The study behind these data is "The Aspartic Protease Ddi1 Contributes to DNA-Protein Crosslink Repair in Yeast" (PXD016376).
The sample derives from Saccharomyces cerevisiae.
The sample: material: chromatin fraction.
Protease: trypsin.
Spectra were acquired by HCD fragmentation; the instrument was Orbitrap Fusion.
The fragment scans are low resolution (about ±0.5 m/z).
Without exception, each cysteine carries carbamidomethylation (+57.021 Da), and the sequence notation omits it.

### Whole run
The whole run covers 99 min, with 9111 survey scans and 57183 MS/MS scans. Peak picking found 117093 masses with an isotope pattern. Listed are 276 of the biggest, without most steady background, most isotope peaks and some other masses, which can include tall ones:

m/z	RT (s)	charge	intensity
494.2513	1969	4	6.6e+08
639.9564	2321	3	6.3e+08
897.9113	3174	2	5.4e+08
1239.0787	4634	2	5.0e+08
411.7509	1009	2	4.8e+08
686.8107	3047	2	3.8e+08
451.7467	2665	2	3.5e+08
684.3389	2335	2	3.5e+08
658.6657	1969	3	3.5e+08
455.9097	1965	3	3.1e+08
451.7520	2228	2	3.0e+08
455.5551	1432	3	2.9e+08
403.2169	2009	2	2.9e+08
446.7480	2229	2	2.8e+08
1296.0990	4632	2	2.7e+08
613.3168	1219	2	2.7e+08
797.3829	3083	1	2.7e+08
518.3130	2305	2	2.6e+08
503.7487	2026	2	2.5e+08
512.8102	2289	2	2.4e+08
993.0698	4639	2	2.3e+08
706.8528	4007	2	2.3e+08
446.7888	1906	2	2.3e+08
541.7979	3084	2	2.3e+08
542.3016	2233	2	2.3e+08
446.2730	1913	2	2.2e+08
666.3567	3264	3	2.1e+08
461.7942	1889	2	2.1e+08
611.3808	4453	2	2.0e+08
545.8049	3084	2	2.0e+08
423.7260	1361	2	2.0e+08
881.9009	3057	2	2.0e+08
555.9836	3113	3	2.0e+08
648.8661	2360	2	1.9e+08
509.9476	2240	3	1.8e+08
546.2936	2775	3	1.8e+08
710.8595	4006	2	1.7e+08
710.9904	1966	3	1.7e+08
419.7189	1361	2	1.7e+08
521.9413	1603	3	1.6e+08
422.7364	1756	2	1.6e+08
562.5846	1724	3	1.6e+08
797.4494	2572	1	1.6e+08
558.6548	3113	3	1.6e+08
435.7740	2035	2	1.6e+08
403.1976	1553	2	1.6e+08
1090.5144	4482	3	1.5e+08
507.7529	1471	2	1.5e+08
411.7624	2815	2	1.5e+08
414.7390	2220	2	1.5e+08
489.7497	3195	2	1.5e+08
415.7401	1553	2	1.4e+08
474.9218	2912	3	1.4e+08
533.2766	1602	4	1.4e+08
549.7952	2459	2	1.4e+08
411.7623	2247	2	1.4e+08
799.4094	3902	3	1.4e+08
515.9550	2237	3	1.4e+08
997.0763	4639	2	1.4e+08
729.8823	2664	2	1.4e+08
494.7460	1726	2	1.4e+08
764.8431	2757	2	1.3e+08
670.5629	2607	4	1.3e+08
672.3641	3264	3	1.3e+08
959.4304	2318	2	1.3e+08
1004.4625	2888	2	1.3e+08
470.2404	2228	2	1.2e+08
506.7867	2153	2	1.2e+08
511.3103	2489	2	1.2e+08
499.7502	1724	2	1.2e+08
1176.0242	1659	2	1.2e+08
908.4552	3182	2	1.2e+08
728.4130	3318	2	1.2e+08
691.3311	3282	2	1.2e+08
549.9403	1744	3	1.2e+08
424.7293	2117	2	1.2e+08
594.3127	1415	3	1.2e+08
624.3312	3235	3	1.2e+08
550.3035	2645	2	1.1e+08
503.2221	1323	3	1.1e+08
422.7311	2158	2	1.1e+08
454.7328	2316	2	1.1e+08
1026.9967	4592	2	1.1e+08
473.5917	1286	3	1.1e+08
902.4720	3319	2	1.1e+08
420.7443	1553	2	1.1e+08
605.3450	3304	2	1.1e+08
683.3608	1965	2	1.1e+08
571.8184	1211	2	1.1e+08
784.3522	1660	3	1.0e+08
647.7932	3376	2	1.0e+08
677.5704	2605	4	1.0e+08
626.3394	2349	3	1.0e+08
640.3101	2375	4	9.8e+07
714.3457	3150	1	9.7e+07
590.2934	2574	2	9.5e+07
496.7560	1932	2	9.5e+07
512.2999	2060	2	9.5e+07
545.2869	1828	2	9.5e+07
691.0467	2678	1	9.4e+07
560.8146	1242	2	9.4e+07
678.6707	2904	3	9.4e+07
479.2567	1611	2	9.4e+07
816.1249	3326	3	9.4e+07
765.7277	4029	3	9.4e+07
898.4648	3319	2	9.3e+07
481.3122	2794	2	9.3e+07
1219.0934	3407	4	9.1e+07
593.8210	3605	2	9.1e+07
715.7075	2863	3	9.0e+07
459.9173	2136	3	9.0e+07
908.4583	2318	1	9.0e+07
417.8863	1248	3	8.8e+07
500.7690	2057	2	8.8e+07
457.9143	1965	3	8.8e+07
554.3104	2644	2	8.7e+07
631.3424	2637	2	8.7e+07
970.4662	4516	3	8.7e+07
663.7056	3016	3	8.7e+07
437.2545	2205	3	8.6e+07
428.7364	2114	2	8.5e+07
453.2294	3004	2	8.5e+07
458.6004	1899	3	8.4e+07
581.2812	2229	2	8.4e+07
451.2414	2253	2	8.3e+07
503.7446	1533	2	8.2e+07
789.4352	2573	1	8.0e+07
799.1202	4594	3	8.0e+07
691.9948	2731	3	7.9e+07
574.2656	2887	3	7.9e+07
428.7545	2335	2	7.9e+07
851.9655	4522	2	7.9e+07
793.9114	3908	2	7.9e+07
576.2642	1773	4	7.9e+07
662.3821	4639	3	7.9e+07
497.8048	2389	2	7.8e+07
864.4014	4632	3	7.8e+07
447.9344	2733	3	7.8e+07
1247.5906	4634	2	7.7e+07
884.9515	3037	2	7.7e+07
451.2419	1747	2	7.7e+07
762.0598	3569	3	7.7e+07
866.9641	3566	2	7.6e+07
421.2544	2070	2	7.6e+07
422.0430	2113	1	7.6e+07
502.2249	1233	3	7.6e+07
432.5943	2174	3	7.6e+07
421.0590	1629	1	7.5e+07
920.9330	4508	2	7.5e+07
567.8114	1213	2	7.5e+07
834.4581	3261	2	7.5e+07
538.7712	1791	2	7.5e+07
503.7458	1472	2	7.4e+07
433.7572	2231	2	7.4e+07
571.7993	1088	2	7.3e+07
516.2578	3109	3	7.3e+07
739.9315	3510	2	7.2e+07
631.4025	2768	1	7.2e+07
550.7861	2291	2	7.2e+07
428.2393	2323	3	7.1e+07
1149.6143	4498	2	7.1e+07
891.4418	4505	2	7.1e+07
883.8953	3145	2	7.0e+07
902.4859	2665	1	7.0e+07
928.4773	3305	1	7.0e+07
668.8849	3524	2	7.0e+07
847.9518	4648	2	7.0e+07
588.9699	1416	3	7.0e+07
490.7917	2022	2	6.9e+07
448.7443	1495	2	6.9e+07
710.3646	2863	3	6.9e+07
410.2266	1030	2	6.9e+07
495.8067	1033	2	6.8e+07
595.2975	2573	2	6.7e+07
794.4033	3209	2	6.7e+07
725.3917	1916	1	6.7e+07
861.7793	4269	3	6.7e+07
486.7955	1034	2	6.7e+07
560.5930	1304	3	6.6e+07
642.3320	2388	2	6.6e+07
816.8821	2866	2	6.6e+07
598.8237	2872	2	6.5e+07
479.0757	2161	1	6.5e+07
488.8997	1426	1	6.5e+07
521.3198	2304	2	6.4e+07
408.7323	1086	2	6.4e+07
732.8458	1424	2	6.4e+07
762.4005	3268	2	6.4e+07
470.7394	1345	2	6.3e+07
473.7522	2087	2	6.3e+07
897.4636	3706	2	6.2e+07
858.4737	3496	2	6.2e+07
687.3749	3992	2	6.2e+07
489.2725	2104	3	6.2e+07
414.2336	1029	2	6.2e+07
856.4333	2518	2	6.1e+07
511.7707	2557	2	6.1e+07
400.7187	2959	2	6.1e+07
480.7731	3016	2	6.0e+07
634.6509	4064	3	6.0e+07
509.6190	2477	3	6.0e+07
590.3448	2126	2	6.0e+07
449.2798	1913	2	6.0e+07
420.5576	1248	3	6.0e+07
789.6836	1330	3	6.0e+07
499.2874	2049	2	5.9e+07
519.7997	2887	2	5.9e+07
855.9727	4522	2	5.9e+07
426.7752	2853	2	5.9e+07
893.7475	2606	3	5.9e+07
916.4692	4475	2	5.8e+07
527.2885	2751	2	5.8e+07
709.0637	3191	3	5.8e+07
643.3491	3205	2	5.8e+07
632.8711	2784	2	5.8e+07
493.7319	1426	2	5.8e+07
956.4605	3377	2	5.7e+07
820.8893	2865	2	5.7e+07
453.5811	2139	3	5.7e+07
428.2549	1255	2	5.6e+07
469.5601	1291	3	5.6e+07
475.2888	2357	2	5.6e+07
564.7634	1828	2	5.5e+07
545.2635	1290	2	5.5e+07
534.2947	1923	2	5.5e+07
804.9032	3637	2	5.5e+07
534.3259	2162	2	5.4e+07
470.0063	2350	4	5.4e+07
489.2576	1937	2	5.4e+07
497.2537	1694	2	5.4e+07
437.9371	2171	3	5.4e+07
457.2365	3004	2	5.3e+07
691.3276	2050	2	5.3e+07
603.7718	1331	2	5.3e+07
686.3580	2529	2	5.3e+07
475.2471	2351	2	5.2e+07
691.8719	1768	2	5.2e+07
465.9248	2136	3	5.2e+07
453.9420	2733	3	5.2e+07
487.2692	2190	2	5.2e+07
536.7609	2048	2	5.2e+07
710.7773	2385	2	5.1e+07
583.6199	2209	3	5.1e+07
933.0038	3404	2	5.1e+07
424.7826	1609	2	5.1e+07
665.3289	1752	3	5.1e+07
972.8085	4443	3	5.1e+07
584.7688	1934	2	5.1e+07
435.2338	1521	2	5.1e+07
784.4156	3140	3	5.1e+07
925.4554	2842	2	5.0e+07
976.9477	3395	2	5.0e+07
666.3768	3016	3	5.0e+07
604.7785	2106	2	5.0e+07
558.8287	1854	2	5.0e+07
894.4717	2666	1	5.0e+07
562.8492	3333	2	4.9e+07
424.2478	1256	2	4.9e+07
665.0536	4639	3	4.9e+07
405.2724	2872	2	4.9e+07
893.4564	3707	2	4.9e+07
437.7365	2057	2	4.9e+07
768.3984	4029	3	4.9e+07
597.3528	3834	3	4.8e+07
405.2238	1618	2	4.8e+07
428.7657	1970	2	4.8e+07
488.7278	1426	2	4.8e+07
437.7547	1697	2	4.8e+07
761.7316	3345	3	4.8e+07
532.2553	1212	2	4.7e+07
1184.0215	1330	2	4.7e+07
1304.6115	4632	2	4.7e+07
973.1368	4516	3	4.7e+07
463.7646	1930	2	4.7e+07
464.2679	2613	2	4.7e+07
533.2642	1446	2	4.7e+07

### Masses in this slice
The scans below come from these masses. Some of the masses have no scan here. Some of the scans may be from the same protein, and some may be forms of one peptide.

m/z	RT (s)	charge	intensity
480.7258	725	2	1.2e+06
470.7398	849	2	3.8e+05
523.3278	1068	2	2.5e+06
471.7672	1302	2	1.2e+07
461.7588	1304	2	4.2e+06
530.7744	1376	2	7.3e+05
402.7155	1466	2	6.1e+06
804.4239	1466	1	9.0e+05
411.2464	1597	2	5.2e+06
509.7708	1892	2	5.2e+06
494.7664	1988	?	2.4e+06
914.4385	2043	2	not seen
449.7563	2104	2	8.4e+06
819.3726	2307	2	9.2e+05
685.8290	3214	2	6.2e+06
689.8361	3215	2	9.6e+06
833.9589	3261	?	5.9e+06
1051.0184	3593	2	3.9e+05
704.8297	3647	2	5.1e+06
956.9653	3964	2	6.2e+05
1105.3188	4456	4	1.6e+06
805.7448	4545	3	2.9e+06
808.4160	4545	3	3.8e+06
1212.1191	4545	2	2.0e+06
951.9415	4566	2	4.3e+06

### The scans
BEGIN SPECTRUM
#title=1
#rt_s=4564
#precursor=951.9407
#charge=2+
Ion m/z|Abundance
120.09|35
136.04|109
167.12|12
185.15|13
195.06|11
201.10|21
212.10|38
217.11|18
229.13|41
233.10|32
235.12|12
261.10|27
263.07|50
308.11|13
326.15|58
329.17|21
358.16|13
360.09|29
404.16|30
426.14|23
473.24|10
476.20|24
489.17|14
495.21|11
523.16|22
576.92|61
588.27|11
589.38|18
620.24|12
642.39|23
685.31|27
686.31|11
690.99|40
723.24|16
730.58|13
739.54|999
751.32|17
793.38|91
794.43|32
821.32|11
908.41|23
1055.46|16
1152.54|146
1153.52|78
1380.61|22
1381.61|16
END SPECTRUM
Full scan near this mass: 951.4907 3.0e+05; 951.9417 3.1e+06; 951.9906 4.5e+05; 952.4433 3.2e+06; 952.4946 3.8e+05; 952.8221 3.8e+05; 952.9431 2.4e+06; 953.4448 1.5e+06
Fragment annotation: y1 (185.15); y3 (329.17); y4 (476.20); y5 (589.38); y7 (793.38); y8 (908.41); y10 (1152.54); y10²⁺ (576.92); y11²⁺ (642.39); y12 (1380.61); y12²⁺ (690.99); y13²⁺ (739.54); b2 (263.07); b3 (426.14); b4 (523.16); b5 (620.24); b6 (751.32); y1-H2O (167.12); a2 (235.12); Imm-Y (136.04); y7 iso1 (794.43); y10 iso1 (1153.52); y12 iso1 (1381.61)
Interpretation: FDYPPMPFDGFLFGSR(+10.01) [high, 99%]
Protein: Fatty acid synthase subunit beta (FAS1, P07149)

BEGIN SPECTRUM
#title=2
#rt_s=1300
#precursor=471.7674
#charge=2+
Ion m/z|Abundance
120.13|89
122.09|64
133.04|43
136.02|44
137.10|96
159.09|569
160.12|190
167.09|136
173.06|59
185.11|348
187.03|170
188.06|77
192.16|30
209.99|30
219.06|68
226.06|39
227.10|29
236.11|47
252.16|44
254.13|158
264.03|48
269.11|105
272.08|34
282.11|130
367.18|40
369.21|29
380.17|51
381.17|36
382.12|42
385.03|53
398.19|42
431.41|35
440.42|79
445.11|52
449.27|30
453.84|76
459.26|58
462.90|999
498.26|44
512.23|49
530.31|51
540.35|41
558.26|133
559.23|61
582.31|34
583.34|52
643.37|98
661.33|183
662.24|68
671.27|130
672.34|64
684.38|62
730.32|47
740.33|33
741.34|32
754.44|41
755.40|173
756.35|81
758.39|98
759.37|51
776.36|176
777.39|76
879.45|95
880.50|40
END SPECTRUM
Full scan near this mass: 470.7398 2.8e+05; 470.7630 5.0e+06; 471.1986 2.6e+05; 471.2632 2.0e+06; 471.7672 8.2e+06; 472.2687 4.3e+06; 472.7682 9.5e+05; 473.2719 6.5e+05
Fragment annotation: y1 (185.11); y2 (272.08); y4 (498.26); y5 (661.33); y6 (776.36); b2 (282.11); b3 (445.11); b4 (558.26); b5 (671.27); b6 (758.39); y1-H2O (167.09); y3-H2O (367.18); b2-H2O (264.03); b4-H2O (540.35); b6-H2O (740.33); a4 (530.31); a2 or y2-H2O (254.13); y5-H2O or a5 (643.37); parent-H2O²⁺ (462.90); Imm-Y (136.02); b4 iso1 (559.23); y5 iso1 (662.24); b5 iso1 (672.34); y6 iso1 (777.39)
Interpretation: R(+10.01)DYIISR(+10.01) [high, 99%]
Protein: Fatty acid synthase subunit beta (FAS1, P07149)

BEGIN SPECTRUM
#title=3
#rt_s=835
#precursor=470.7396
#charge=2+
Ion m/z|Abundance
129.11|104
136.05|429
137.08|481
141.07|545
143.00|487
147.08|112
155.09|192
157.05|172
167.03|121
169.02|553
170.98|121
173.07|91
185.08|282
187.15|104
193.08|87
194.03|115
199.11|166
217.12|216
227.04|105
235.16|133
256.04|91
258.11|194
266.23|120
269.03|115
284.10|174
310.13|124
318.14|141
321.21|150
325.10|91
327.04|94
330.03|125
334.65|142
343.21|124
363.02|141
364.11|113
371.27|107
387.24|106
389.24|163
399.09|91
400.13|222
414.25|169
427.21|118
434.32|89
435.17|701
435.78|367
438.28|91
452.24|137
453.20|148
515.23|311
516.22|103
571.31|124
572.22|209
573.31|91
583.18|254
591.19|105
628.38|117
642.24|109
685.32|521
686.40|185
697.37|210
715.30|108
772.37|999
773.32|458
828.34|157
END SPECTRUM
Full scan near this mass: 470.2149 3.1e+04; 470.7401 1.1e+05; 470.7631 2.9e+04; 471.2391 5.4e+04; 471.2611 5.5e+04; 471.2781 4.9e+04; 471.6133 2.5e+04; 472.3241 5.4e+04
Fragment annotation: y1 (185.08); y3 (400.13); y4 (515.23); y4²⁺ (258.11); y5 (628.38); y6 (685.32); y6²⁺ (343.21); y7 (772.37); y8²⁺ (435.17); b2 (169.02); b3 (256.04); a2 (141.07); y4 iso1 (516.22); y6 iso1 (686.40); y7 iso1 (773.32)
Interpretation: APSGLDQSR(+10.01) [high, 99%]
Protein: Fatty acid synthase subunit beta (FAS1, P07149)

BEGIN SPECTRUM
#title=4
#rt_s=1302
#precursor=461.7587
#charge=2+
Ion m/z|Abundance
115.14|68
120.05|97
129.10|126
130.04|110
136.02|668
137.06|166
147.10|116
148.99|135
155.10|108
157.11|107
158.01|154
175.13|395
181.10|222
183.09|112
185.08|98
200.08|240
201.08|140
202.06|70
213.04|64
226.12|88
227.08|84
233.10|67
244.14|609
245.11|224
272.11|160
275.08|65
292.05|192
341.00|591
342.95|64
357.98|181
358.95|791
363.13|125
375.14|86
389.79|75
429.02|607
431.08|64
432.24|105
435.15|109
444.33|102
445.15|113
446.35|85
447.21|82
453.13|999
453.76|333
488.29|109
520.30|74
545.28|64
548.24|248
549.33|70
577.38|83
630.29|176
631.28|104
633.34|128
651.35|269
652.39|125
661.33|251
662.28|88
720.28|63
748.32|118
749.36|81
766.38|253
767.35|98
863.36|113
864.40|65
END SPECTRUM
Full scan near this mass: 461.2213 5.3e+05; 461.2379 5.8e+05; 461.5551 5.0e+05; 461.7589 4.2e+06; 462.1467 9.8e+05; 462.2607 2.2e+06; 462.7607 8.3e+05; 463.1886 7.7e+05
Fragment annotation: y1 (175.13); y3 (375.14); y4 (488.29); y5 (651.35); y6 (766.38); b2 (272.11); b3 (435.15); b4 (548.24); b5 (661.33); b6 (748.32); y1-H2O (157.11); a1 (129.10); a2 (244.14); a4 (520.30); a6 (720.28); y5-H2O or a5 (633.34); parent-H2O²⁺ (453.13); Imm-Y (136.02); b4 iso1 (549.33); y5 iso1 (652.39); b5 iso1 (662.28); y6 iso1 (767.35)
Interpretation: RDYIISR [high, 99%]
Protein: Fatty acid synthase subunit beta (FAS1, P07149)

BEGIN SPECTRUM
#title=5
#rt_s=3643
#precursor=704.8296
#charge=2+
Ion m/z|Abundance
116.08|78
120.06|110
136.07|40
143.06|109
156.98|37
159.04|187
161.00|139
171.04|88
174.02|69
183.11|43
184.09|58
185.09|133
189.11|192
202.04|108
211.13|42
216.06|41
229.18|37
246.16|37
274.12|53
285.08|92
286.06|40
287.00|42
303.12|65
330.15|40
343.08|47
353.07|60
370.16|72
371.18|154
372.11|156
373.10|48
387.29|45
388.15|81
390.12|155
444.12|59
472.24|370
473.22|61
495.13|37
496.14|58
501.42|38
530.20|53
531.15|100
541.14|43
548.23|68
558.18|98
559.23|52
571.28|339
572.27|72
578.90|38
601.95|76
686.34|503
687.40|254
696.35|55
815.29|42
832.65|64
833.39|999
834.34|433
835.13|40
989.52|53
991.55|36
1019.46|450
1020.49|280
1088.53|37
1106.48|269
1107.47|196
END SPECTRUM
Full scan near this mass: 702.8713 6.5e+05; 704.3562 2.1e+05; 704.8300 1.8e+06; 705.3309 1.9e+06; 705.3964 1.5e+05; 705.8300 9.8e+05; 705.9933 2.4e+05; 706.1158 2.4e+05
Fragment annotation: y1 (185.09); y2 (371.18); y3 (472.24); y4 (571.28); y5 (686.34); y6 (833.39); y7 (1019.46); y8 (1106.48); b2 (189.11); b3 (303.12); b4 (390.12); y2-H2O (353.07); y6-H2O (815.29); y8-H2O (1088.53); b2-H2O (171.04); b3-H2O (285.08); b4-H2O (372.11); b5-H2O (558.18); a2 (161.00); a5 (548.23); Imm-F (120.06); Imm-W (159.04); y3 iso1 (473.22); y4 iso1 (572.27); y5 iso1 (687.40); y6 iso1 (834.34); y7 iso1 (1020.49); y8 iso1 (1107.47)
Interpretation: STNSWFDVTWR(+10.01) [high, 99%]
Protein: Fatty acid synthase subunit beta (FAS1, P07149)

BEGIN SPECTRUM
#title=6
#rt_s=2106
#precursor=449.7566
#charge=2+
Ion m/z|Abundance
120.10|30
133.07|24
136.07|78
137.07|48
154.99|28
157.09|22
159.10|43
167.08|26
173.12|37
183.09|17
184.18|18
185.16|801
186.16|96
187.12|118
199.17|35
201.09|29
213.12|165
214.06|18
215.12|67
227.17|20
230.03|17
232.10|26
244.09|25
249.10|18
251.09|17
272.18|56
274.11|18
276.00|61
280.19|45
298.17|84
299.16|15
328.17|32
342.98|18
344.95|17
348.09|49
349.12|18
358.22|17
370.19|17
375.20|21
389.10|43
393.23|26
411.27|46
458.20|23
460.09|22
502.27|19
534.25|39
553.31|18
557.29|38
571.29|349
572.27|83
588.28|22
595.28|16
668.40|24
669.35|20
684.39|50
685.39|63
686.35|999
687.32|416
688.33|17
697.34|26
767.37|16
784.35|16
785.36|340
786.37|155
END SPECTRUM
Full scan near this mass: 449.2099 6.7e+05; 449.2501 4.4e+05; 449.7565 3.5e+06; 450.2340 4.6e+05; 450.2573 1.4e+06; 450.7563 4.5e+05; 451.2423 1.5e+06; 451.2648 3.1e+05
Fragment annotation: y2 (298.17); y3 (411.27); y4 (571.29); y5 (686.35); y6 (785.36); b2 (213.12); b3 (328.17); y1-H2O (167.08); y2-H2O (280.19); y5-H2O (668.40); a2 or y1 (185.16); y4 iso1 (572.27); y5 iso1 (687.32); y6 iso1 (786.37)
Interpretation: IVDCIIR(+10.01) [high, 99%]
Protein: Fatty acid synthase subunit beta (FAS1, P07149)

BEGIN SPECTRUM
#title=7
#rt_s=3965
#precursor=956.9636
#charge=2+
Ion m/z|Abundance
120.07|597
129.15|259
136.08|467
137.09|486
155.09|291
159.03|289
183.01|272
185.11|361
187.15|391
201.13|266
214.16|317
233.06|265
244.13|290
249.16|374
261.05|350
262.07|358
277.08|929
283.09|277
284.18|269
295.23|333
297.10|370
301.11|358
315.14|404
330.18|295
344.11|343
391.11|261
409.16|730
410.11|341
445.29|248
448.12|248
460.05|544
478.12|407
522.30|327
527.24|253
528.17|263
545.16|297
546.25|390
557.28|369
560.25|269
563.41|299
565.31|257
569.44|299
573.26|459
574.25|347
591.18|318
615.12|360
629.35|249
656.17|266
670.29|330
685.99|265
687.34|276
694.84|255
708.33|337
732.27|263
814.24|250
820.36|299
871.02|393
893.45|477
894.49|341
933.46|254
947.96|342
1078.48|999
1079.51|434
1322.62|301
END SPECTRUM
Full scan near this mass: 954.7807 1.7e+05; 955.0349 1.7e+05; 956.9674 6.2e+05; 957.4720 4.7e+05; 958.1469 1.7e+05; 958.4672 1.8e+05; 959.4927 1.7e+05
Fragment annotation: y2 (262.07); y3 (409.16); y4 (522.30); y5 (708.33); y7 (893.45); y9 (1078.48); y11 (1322.62); b2 (277.08); b3 (391.11); b4 (478.12); b5 (591.18); y1-H2O (129.15); y2-H2O (244.13); b4-H2O (460.05); b5-H2O (573.26); b6-NH3 (687.34); a2 (249.16); parent-H2O²⁺ (947.96); Imm-W (159.03); y7 iso1 (894.49); y9 iso1 (1079.51)
Interpretation: FENSIIMGQGQWIFDK [high, 99%]
Protein: AP-3 complex subunit mu (APM3, P38153)

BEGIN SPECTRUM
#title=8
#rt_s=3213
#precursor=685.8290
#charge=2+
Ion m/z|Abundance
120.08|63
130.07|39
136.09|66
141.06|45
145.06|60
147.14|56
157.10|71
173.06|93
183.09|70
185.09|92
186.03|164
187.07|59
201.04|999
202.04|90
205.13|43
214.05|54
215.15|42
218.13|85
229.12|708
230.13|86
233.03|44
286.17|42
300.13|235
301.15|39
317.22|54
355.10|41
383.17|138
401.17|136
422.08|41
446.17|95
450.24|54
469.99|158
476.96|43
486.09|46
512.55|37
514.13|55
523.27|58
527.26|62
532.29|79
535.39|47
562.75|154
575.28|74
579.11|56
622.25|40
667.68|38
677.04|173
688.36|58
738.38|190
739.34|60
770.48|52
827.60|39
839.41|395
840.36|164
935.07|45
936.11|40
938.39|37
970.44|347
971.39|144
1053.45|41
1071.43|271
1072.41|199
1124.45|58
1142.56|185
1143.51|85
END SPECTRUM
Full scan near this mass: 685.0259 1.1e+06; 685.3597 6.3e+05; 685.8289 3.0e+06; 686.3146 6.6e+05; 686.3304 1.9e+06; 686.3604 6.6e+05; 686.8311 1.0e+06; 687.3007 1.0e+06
Fragment annotation: y1 (147.14); y2 (218.13); y3 (317.22); y4 (446.17); y5 (575.28); y6 (738.38); y7 (839.41); y8 (970.44); y9 (1071.43); y10 (1142.56); b2 (229.12); b3 (300.13); b4 (401.17); b5 (532.29); y1-NH3 (130.07); y9-H2O (1053.45); y10-H2O (1124.45); y10-H2O²⁺ (562.75); b4-H2O (383.17); b5-H2O (514.13); a2 (201.04); parent-H2O²⁺ (677.04); Imm-Y (136.09); y6 iso1 (739.34); y7 iso1 (840.36); y8 iso1 (971.39); y9 iso1 (1072.41); y10 iso1 (1143.51)
Interpretation: DLATMTYEEVAK [high, 99%]
Protein: Fatty acid synthase subunit beta (FAS1, P07149)

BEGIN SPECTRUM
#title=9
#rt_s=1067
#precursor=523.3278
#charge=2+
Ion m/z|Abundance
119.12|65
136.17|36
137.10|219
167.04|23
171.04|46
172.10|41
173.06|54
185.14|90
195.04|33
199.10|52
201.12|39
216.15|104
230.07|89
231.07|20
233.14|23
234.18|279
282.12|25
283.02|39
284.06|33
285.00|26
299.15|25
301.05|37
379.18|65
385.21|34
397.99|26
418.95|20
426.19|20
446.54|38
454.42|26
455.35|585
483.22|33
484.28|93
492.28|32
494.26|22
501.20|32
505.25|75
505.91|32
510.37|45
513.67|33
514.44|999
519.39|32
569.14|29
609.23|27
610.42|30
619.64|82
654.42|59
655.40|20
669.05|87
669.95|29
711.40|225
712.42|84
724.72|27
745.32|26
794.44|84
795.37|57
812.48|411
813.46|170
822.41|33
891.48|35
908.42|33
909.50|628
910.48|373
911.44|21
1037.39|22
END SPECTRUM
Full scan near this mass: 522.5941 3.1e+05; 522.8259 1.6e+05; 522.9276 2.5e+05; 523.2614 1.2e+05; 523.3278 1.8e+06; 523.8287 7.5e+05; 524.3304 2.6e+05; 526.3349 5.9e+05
Fragment annotation: y1 (185.14); y3 (385.21); y4 (484.28); y5²⁺ (299.15); y6 (654.42); y7 (711.40); y8 (812.48); y9 (909.50); y9²⁺ (455.35); b2 (234.18); y1-H2O (167.04); y8-H2O (794.44); y9-H2O (891.48); b2-H2O (216.15); parent-H2O²⁺ (514.44); y6 iso1 (655.40); y7 iso1 (712.42); y8 iso1 (813.46); y9 iso1 (910.48)
Interpretation: K(+8.01)PTGGIVTVR(+10.01) [high, 99%]
Protein: Fatty acid synthase subunit beta (FAS1, P07149)

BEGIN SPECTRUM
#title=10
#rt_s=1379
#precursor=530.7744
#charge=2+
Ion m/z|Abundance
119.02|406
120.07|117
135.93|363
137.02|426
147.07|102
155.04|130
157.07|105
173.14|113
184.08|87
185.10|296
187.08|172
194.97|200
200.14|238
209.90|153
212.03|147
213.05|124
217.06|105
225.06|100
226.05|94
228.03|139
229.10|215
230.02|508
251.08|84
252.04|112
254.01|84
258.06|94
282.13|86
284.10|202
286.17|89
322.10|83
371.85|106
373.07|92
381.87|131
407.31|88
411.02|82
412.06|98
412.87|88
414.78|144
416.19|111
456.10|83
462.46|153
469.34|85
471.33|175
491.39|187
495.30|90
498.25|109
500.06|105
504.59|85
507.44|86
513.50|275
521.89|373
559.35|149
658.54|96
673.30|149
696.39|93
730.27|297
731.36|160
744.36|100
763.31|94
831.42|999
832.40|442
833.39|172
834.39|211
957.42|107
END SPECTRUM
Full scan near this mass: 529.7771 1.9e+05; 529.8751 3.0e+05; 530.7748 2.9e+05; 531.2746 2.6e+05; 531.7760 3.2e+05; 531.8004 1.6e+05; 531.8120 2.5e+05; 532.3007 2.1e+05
Fragment annotation: y1 (185.10); y2 (284.10); y3 (412.06); y4 (559.35); y5 (673.30); y6 (730.27); y7 (831.42); y7²⁺ (416.19); b2 (230.02); b2-H2O (212.03); parent-H2O²⁺ (521.89); Imm-F (120.07); y6 iso1 (731.36); y7 iso1 (832.40)
Interpretation: TQTGNFQVR(+10.01) [high, 99%]
Protein: AP-3 complex subunit mu (APM3, P38153)

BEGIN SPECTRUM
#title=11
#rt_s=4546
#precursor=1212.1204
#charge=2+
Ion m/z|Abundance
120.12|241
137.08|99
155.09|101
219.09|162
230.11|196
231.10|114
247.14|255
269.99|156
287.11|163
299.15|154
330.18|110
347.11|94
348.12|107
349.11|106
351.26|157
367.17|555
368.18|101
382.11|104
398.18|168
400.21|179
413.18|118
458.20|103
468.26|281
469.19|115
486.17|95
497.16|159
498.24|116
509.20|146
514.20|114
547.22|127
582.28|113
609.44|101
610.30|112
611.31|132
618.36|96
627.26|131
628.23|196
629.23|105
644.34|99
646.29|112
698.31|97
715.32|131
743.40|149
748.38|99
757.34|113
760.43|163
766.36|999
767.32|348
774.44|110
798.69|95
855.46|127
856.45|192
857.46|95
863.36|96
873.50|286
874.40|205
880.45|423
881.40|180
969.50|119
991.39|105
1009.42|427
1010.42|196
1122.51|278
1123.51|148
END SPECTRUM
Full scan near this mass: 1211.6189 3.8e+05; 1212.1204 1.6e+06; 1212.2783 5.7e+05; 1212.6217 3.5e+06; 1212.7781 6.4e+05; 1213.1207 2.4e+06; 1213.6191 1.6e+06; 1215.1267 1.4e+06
Fragment annotation: y1 (155.09); y3 (367.17); y4 (468.26); y5 (582.28); y7 (766.36); y8 (880.45); y9 (1009.42); y10 (1122.51); b2 (247.14); b3 (348.12); b6 (646.29); b7 (760.43); b8 (873.50); y1-H2O (137.08); y7-H2O (748.38); y8-NH3 (863.36); b3-H2O (330.18); b4-H2O (458.20); b7-NH3 (743.40); b8-H2O (855.46); b8-NH3 (856.45); b9-NH3 (969.50); a2 (219.09); a6 (618.36); Imm-F (120.12); y3 iso1 (368.18); y4 iso1 (469.19); y7 iso1 (767.32); b8-NH3 iso1 (857.46); b8 iso1 (874.40); y8 iso1 (881.40); y9 iso1 (1010.42); y10 iso1 (1123.51)
Interpretation: VFTQGLNILEWLENPSNTPDK(+8.01) [high, 99%]
Protein: Fatty acid synthase subunit beta (FAS1, P07149)

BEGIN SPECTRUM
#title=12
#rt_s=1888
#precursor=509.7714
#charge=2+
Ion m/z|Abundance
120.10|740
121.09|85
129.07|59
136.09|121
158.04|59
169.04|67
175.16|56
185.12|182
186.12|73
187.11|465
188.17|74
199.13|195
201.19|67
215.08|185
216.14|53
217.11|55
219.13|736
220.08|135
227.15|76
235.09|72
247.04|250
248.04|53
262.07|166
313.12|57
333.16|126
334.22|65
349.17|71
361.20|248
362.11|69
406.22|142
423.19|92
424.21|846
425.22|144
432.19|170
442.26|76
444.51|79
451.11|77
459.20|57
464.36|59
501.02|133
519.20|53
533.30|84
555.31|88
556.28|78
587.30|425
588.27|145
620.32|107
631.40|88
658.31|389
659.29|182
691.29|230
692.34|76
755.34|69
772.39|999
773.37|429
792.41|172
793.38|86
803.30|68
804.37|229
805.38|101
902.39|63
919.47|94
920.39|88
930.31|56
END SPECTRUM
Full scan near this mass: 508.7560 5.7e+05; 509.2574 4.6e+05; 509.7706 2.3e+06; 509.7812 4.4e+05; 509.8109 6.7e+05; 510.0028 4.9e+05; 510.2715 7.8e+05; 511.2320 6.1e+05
Fragment annotation: y1 (185.12); y4 (424.21); y5 (587.30); y6 (658.31); y7 (772.39); y8 (919.47); b2 (247.04); b3 (361.20); b4 (432.19); b6 (692.34); y4-H2O (406.22); y7-NH3 (755.34); y8-NH3 (902.39); a2 (219.13); a3 (333.16); parent-H2O²⁺ (501.02); Imm-F (120.10); Imm-Y (136.09); b3 iso1 (362.11); y4 iso1 (425.22); y5 iso1 (588.27); y6 iso1 (659.29); y7 iso1 (773.37)
Interpretation: VFNAYPAAR(+10.01) [high, 99%]
Protein: Fatty acid synthase subunit beta (FAS1, P07149)

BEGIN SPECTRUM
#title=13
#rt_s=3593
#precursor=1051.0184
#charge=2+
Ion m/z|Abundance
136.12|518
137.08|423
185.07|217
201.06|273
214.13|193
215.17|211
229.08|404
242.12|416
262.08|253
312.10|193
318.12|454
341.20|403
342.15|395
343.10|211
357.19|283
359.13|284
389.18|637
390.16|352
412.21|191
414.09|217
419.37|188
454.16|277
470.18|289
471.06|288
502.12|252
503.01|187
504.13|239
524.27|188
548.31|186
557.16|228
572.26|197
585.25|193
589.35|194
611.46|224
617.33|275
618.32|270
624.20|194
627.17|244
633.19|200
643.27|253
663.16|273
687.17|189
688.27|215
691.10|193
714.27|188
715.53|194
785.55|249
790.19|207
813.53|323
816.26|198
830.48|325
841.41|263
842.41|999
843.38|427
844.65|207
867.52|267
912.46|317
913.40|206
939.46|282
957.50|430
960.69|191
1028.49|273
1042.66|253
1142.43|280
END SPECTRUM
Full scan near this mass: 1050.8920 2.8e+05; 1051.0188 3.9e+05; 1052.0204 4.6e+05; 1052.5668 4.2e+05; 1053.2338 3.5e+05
Fragment annotation: y2 (318.12); y3 (389.18); y7 (842.41); y8 (957.50); y9 (1028.49); y10 (1142.43); b2 (229.08); b4 (470.18); b5 (617.33); b7 (830.48); y8-H2O (939.46); b6-NH3 (714.27); a2 (201.06); a5 (589.35); Imm-Y (136.12); y7 iso1 (843.38)
Interpretation: IDLQFNVENADPNEIAYK(+8.01) [high, 99%]
Protein: AP-3 complex subunit mu (APM3, P38153)

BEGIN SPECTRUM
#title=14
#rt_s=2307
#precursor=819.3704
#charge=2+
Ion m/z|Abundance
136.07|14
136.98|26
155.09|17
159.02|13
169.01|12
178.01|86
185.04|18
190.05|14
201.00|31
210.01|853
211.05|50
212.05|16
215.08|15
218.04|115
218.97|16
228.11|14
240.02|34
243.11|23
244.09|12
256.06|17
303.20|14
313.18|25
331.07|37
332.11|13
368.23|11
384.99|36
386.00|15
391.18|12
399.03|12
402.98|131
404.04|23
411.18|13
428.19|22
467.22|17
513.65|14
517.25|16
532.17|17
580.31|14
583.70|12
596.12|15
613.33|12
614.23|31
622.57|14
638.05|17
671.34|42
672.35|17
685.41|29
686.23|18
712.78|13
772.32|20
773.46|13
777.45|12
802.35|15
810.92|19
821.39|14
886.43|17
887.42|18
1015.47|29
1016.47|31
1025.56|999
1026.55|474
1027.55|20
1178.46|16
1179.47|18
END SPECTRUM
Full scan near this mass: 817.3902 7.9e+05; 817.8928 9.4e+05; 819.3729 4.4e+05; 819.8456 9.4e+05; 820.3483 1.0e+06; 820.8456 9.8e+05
Fragment annotation: y3 (402.98); y5 (614.23); y6 (671.34); y9 (1015.47); b2 (218.04); b3 (331.07); y1-H2O (136.98); b2-NH3 (201.00); b3-H2O (313.18); y3 iso1 (404.04); y6 iso1 (672.35)
Interpretation: GCIEYENTGPNFTK(+8.01) [fairly high, 90%]
Protein: AP-3 complex subunit mu (APM3, P38153)

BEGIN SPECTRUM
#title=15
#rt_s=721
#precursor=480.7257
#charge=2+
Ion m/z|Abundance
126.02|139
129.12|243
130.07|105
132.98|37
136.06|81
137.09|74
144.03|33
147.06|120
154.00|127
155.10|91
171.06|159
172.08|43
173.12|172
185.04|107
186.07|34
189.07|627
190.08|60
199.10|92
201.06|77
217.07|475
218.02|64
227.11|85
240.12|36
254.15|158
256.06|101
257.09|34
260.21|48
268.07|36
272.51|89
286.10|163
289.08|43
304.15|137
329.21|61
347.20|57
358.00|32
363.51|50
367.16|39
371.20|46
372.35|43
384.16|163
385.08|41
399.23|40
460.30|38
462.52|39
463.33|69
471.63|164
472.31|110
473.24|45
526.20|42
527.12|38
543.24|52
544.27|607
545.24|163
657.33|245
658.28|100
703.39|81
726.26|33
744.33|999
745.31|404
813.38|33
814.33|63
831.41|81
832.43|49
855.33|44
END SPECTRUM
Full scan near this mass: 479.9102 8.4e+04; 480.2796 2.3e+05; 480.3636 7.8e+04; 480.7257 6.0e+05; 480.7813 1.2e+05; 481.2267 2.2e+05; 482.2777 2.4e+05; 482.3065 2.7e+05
Fragment annotation: y1 (185.04); y2 (256.06); y3 (384.16); y4 (544.27); y4²⁺ (272.51); y5 (657.33); y5²⁺ (329.21); y6 (744.33); b2 (217.07); b3 (304.15); y3-NH3 (367.16); y4-H2O (526.20); y6-H2O (726.26); y7-H2O (855.33); b2-H2O (199.10); b3-H2O (286.10); b4-H2O (399.23); a2 (189.07); parent-H2O²⁺ (471.63); y3 iso1 (385.08); y4 iso1 (545.24); y5 iso1 (658.28); y6 iso1 (745.31)
Interpretation: SESLCQAR(+10.01) [high, 99%]
Protein: Serine hydroxymethyltransferase, mitochondrial (SHM1, P37292)

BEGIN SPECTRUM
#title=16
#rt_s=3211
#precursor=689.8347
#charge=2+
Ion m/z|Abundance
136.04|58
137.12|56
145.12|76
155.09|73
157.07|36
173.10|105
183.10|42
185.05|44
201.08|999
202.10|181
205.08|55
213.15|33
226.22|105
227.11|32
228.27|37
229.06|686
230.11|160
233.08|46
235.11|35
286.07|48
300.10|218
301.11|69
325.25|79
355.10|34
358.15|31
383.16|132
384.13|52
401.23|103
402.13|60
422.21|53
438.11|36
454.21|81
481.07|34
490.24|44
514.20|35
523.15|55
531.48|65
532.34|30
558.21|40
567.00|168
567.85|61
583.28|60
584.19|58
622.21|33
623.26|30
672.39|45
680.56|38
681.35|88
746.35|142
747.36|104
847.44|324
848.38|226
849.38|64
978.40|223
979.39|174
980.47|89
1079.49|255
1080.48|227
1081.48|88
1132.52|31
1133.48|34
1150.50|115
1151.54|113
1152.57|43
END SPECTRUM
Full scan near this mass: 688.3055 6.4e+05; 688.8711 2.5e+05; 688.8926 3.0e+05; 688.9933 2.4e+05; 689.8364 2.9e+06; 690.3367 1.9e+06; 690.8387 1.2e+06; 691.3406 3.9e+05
Against scan 8, this peptide measures about 8.01 Da heavier. The peaks in common include that scan's b2, b3 and b4. Moved by the same mass: that scan's y1 to 155.09, y2 to 226.22, y3 to 325.25, y4 to 454.21, y5 to 583.28.
Fragment annotation: y1 (155.09); y2 (226.22); y3 (325.25); y4 (454.21); y5 (583.28); y6 (746.35); y7 (847.44); y8 (978.40); y9 (1079.49); y10 (1150.50); b2 (229.06); b3 (300.10); b4 (401.23); y10-H2O (1132.52); y10-NH3 (1133.48); b4-H2O (383.16); b5-H2O (514.20); a2 (201.08); Imm-Y (136.04); y7 iso1 (848.38); y8 iso1 (979.39)
Interpretation: DLATMTYEEVAK(+8.01) [high, 99%]
Protein: Fatty acid synthase subunit beta (FAS1, P07149)

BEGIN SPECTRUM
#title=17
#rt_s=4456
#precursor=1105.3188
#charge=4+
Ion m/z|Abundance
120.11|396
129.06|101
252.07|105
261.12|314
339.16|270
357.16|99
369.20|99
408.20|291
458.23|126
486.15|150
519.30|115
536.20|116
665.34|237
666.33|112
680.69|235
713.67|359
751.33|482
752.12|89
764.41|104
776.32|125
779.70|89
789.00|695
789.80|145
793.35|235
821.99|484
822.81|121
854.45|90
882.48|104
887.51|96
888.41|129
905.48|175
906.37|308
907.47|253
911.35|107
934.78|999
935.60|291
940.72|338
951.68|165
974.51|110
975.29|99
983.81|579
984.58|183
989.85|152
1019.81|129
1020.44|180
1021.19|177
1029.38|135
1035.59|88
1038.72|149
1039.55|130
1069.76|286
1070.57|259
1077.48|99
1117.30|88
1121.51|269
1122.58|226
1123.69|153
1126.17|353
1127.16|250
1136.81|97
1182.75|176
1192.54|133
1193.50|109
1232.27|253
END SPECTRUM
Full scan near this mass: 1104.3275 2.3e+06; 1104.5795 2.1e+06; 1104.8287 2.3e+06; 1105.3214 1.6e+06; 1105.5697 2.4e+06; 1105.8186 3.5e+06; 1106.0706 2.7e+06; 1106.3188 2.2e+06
Fragment annotation: y2 (261.12); y3 (408.20); y4 (536.20); y5 (665.34); y6 (793.35); y7 (906.37); y9 (1121.51); y10 (1192.54); b9 (1077.48); b17²⁺ (951.68); b19²⁺ (1069.76); b19³⁺ (713.67); b20²⁺ (1126.17); b20³⁺ (751.33); b21²⁺ (1182.75); b21³⁺ (789.00); b22²⁺ (1232.27); b22³⁺ (821.99); b26³⁺ (940.72); y1-H2O (129.06); y6-NH3 (776.32); y7-H2O (888.41); Imm-F (120.11); y5 iso1 (666.33); y9 iso1 (1122.58); y10 iso1 (1193.50)
Interpretation: (+42.01)-MDAYSTRPLTLSHGSLEHVLLVPTASFFIASQLQEQFNK [high, 99%]
Protein: Fatty acid synthase subunit beta (FAS1, P07149)

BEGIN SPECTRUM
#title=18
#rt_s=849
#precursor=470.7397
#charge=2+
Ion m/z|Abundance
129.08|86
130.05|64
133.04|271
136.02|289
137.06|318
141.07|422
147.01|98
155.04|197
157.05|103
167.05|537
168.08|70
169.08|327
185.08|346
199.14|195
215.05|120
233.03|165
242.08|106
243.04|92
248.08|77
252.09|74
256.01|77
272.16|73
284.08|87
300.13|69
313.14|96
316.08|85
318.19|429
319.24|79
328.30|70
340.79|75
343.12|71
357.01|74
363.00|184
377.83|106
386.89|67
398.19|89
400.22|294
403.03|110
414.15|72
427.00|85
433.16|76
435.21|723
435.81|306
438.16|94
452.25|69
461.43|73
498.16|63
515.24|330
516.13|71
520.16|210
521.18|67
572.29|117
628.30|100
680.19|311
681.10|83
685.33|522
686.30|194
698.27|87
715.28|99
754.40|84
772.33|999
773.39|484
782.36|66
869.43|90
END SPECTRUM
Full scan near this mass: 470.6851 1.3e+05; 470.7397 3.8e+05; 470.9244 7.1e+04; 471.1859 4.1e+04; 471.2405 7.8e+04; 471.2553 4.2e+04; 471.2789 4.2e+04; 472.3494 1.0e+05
The same precursor as scan 3 and at about the same time. Shared peaks include scan 3's y1, y3, y4, y5, y6, y6²⁺, y7 and y8²⁺.
Fragment annotation: y1 (185.08); y2 (272.16); y3 (400.22); y4 (515.24); y5 (628.30); y6 (685.33); y6²⁺ (343.12); y7 (772.33); y7²⁺ (386.89); y8 (869.43); y8²⁺ (435.21); b2 (169.08); b3 (256.01); b4 (313.14); y1-H2O (167.05); y4-NH3 (498.16); y7-H2O (754.40); a2 (141.07); a5 (398.19); y4 iso1 (516.13); y6 iso1 (686.30); y7 iso1 (773.39)
Interpretation: APSGLDQSR(+10.01) [high, 99%]
Protein: Fatty acid synthase subunit beta (FAS1, P07149)

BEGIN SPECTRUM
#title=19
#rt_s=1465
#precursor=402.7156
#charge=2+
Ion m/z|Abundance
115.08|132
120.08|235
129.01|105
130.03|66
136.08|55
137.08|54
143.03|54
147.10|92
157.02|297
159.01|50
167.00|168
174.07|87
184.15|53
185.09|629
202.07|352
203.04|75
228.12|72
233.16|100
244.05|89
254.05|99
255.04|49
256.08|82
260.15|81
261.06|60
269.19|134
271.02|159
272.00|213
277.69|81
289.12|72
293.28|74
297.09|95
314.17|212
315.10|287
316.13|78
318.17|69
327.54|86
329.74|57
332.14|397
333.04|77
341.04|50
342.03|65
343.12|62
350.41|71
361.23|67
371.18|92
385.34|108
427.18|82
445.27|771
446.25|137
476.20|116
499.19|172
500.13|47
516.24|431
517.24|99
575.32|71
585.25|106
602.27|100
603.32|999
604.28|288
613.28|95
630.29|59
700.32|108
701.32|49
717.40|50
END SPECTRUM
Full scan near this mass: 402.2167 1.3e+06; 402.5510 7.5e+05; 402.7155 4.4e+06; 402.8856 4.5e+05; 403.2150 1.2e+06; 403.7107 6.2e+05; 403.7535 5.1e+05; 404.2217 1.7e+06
Fragment annotation: y1 (185.09); y2 (332.14); y3 (445.27); y4 (516.24); y5 (603.32); y6 (717.40); b2 (202.07); b3 (289.12); y1-H2O (167.00); y2-H2O (314.17); y2-NH3 (315.10); y3-H2O (427.18); y6-NH3 (700.32); b2-H2O (184.15); b3-H2O (271.02); b3-NH3 (272.00); b4-H2O (342.03); b6-H2O (602.27); a2 (174.07); Imm-F (120.08); y3 iso1 (446.25); y4 iso1 (517.24); y5 iso1 (604.28); y6-NH3 iso1 (701.32)
Interpretation: SNSALFR(+10.01) [high, 99%]
Protein: Fatty acid synthase subunit beta (FAS1, P07149)

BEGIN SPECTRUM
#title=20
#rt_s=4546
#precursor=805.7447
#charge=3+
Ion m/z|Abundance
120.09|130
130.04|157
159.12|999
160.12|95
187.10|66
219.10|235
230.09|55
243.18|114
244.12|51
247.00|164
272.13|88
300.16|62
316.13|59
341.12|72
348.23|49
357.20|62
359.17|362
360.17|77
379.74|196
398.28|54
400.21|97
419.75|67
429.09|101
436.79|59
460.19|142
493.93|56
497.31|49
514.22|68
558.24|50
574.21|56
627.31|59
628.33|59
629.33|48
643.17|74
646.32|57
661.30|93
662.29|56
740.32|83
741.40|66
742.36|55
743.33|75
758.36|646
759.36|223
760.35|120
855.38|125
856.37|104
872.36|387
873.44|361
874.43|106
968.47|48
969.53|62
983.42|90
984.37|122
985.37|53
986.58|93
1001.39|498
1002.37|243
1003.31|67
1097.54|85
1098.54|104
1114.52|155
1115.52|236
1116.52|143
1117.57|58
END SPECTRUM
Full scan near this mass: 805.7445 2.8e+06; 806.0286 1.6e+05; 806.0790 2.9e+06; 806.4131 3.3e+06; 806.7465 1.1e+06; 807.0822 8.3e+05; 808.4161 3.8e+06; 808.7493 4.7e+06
Relative to scan 11, this peptide measures about 8.01 Da lighter. Recurring here: that scan's b2, b3 and b6. Shifted by that mass: scan 11's y3 to 359.17, y4 to 460.19, y5 to 574.21, y7 to 758.36, y8 to 872.36.
Fragment annotation: y3 (359.17); y4 (460.19); y5 (574.21); y6 (661.30); y7 (758.36); y7²⁺ (379.74); y8 (872.36); y8²⁺ (436.79); y9 (1001.39); y10 (1114.52); b2 (247.00); b3 (348.23); b6 (646.32); b9 (986.58); b10 (1115.52); y1-NH3 (130.04); y3-H2O (341.12); y6-H2O (643.17); y7-H2O (740.32); y9-H2O (983.42); y9-NH3 (984.37); b7-NH3 (743.33); b9-H2O (968.47); b10-NH3 (1098.54); a2 (219.10); b8-H2O or y8-NH3 (855.38); b10-H2O or y10-NH3 (1097.54); Imm-F (120.09); Imm-W (159.12); y3 iso1 (360.17); y7 iso1 (759.36); y9-NH3 iso1 (985.37); y9 iso1 (1002.37); b10 iso1 (1116.52)
Interpretation: VFTQGLNILEWLENPSNTPDK [high, 99%]
Protein: Fatty acid synthase subunit beta (FAS1, P07149)

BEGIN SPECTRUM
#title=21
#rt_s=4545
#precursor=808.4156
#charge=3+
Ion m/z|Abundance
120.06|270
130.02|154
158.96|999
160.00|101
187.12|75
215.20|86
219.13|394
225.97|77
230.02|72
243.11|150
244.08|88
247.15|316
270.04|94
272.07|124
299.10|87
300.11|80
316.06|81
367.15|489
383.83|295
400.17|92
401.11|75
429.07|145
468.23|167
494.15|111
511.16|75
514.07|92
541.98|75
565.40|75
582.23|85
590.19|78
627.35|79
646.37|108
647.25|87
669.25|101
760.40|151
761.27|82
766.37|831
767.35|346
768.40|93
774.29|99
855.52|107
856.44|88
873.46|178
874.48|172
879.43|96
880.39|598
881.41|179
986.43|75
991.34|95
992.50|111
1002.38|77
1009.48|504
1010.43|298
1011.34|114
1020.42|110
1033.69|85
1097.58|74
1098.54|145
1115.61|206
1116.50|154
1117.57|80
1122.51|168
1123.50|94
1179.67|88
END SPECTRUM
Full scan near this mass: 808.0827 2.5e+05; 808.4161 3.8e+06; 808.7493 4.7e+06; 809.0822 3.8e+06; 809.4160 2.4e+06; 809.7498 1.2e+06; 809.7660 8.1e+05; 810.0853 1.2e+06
Same neutral mass as scan 11, in a different charge state and at about the same time. Recurring here: that scan's b8, y3, y4, y5, y7, y8, y9 and y10.
Fragment annotation: y2 (270.04); y3 (367.15); y4 (468.23); y5 (582.23); y6 (669.25); y7 (766.37); y7²⁺ (383.83); y8 (880.39); y9 (1009.48); y10 (1122.51); b2 (247.15); b6 (646.37); b7 (760.40); b8 (873.46); b9 (986.43); b10 (1115.61); y5-NH3 (565.40); b8-H2O (855.52); b10-H2O (1097.58); b10-NH3 (1098.54); a2 (219.13); Imm-F (120.06); Imm-W (158.96); b7 iso1 (761.27); y7 iso1 (767.35); y8 iso1 (881.41); y9 iso1 (1010.43); b10 iso1 (1116.50); y10 iso1 (1123.50)
Interpretation: VFTQGLNILEWLENPSNTPDK(+8.01) [high, 99%]
Protein: Fatty acid synthase subunit beta (FAS1, P07149)

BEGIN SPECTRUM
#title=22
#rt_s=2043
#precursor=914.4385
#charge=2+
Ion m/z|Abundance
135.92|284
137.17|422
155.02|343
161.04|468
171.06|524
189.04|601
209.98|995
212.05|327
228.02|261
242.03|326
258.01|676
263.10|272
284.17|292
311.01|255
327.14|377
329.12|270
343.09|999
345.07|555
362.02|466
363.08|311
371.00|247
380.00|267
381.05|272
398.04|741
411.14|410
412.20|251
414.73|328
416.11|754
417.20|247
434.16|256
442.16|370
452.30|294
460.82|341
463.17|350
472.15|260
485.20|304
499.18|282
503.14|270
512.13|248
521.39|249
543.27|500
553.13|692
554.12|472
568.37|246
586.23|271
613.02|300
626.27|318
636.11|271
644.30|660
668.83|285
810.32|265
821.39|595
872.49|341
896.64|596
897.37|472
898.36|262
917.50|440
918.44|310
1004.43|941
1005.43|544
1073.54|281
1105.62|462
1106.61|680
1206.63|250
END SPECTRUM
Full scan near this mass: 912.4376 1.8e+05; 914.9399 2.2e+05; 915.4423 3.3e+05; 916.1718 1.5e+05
Fragment annotation: y1 (155.02); y2 (242.03); y3 (343.09); y4 (442.16); y5 (543.27); y6 (644.30); y8 (917.50); y9 (1004.43); y10 (1105.62); y11 (1206.63); b2 (189.04); b5 (434.16); y1-H2O (137.17); b2-H2O (171.06); b3-H2O (258.01); b4-H2O (345.07); b5-H2O (416.11); b6-H2O (503.14); a2 (161.04); b5-H2O iso1 (417.20); y8 iso1 (918.44); y9 iso1 (1005.43)
Interpretation: STSSASTTTSSWTTVTSK(+8.01) [high, 99%]
Protein: Protein SMY2 (SMY2, P32909)

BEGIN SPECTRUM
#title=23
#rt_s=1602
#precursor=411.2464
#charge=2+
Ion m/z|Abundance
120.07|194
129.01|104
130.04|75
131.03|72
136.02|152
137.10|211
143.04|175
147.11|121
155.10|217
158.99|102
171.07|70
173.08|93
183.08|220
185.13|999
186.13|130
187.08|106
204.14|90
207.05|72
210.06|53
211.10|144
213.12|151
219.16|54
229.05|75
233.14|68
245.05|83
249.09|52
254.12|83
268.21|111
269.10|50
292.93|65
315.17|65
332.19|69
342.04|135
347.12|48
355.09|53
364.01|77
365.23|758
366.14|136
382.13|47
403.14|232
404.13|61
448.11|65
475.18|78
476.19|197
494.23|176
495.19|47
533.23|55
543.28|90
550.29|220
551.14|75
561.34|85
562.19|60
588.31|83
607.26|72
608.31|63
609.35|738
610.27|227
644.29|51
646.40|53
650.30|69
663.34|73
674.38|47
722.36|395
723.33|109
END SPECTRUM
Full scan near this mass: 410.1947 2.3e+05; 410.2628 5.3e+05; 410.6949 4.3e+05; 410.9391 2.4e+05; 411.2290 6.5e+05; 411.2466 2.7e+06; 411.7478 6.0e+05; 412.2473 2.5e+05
Fragment annotation: y1 (155.10); y2 (268.21); y3 (365.23); y4 (494.23); y5 (609.35); y6 (722.36); b2 (213.12); y1-H2O (137.10); a2 (185.13); y3 iso1 (366.14); y4 iso1 (495.19); y5 iso1 (610.27); y6 iso1 (723.33)
Interpretation: VIDEPIK(+8.01) [high, 99%]
Protein: Fatty acid synthase subunit beta (FAS1, P07149)

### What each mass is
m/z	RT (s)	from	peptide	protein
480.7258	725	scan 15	SESLCQAR(+10.01)	SHM1
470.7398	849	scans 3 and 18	APSGLDQSR(+10.01)	FAS1
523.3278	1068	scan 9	K(+8.01)PTGGIVTVR(+10.01)	FAS1
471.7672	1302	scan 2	R(+10.01)DYIISR(+10.01)	FAS1
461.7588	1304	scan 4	RDYIISR	FAS1
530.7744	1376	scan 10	TQTGNFQVR(+10.01)	APM3
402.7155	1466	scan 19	SNSALFR(+10.01)	FAS1
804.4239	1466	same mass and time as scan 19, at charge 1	SNSALFR(+10.01)	FAS1
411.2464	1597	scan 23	VIDEPIK(+8.01)	FAS1
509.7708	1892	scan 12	VFNAYPAAR(+10.01)	FAS1
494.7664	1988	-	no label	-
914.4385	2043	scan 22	STSSASTTTSSWTTVTSK(+8.01)	SMY2
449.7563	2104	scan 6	IVDCIIR(+10.01)	FAS1
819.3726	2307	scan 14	GCIEYENTGPNFTK(+8.01)	APM3
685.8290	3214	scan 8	DLATMTYEEVAK	FAS1
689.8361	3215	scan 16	DLATMTYEEVAK(+8.01)	FAS1
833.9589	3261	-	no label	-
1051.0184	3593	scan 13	IDLQFNVENADPNEIAYK(+8.01)	APM3
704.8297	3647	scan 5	STNSWFDVTWR(+10.01)	FAS1
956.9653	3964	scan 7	FENSIIMGQGQWIFDK	APM3
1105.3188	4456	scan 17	(+42.01)-MDAYSTRPLTLSHGSLEHVLLVPTASFFIASQLQEQFNK	FAS1
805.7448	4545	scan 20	VFTQGLNILEWLENPSNTPDK	FAS1
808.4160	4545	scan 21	VFTQGLNILEWLENPSNTPDK(+8.01)	FAS1
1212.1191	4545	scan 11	VFTQGLNILEWLENPSNTPDK(+8.01)	FAS1
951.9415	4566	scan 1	FDYPPMPFDGFLFGSR(+10.01)	FAS1

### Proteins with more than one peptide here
- Scans 1, 2, 3, 4, 5, 6, 8, 9, 11, 12, 16, 17, 18, 19, 20, 21 and 23: 12 peptides of Fatty acid synthase subunit beta (FAS1, P07149). These scans cover residues 1-39, 141-147, 208-228, 398-406, 479-485, 789-804, 838-847, 888-894, 913-924, 934-944, 983-991 and 1065-1071 of its 2051 residues.
- Scans 7, 10, 13 and 14: 4 peptides of AP-3 complex subunit mu (APM3, P38153). These scans cover residues 358-375, 386-401, 413-426 and 474-482 of its 483 residues.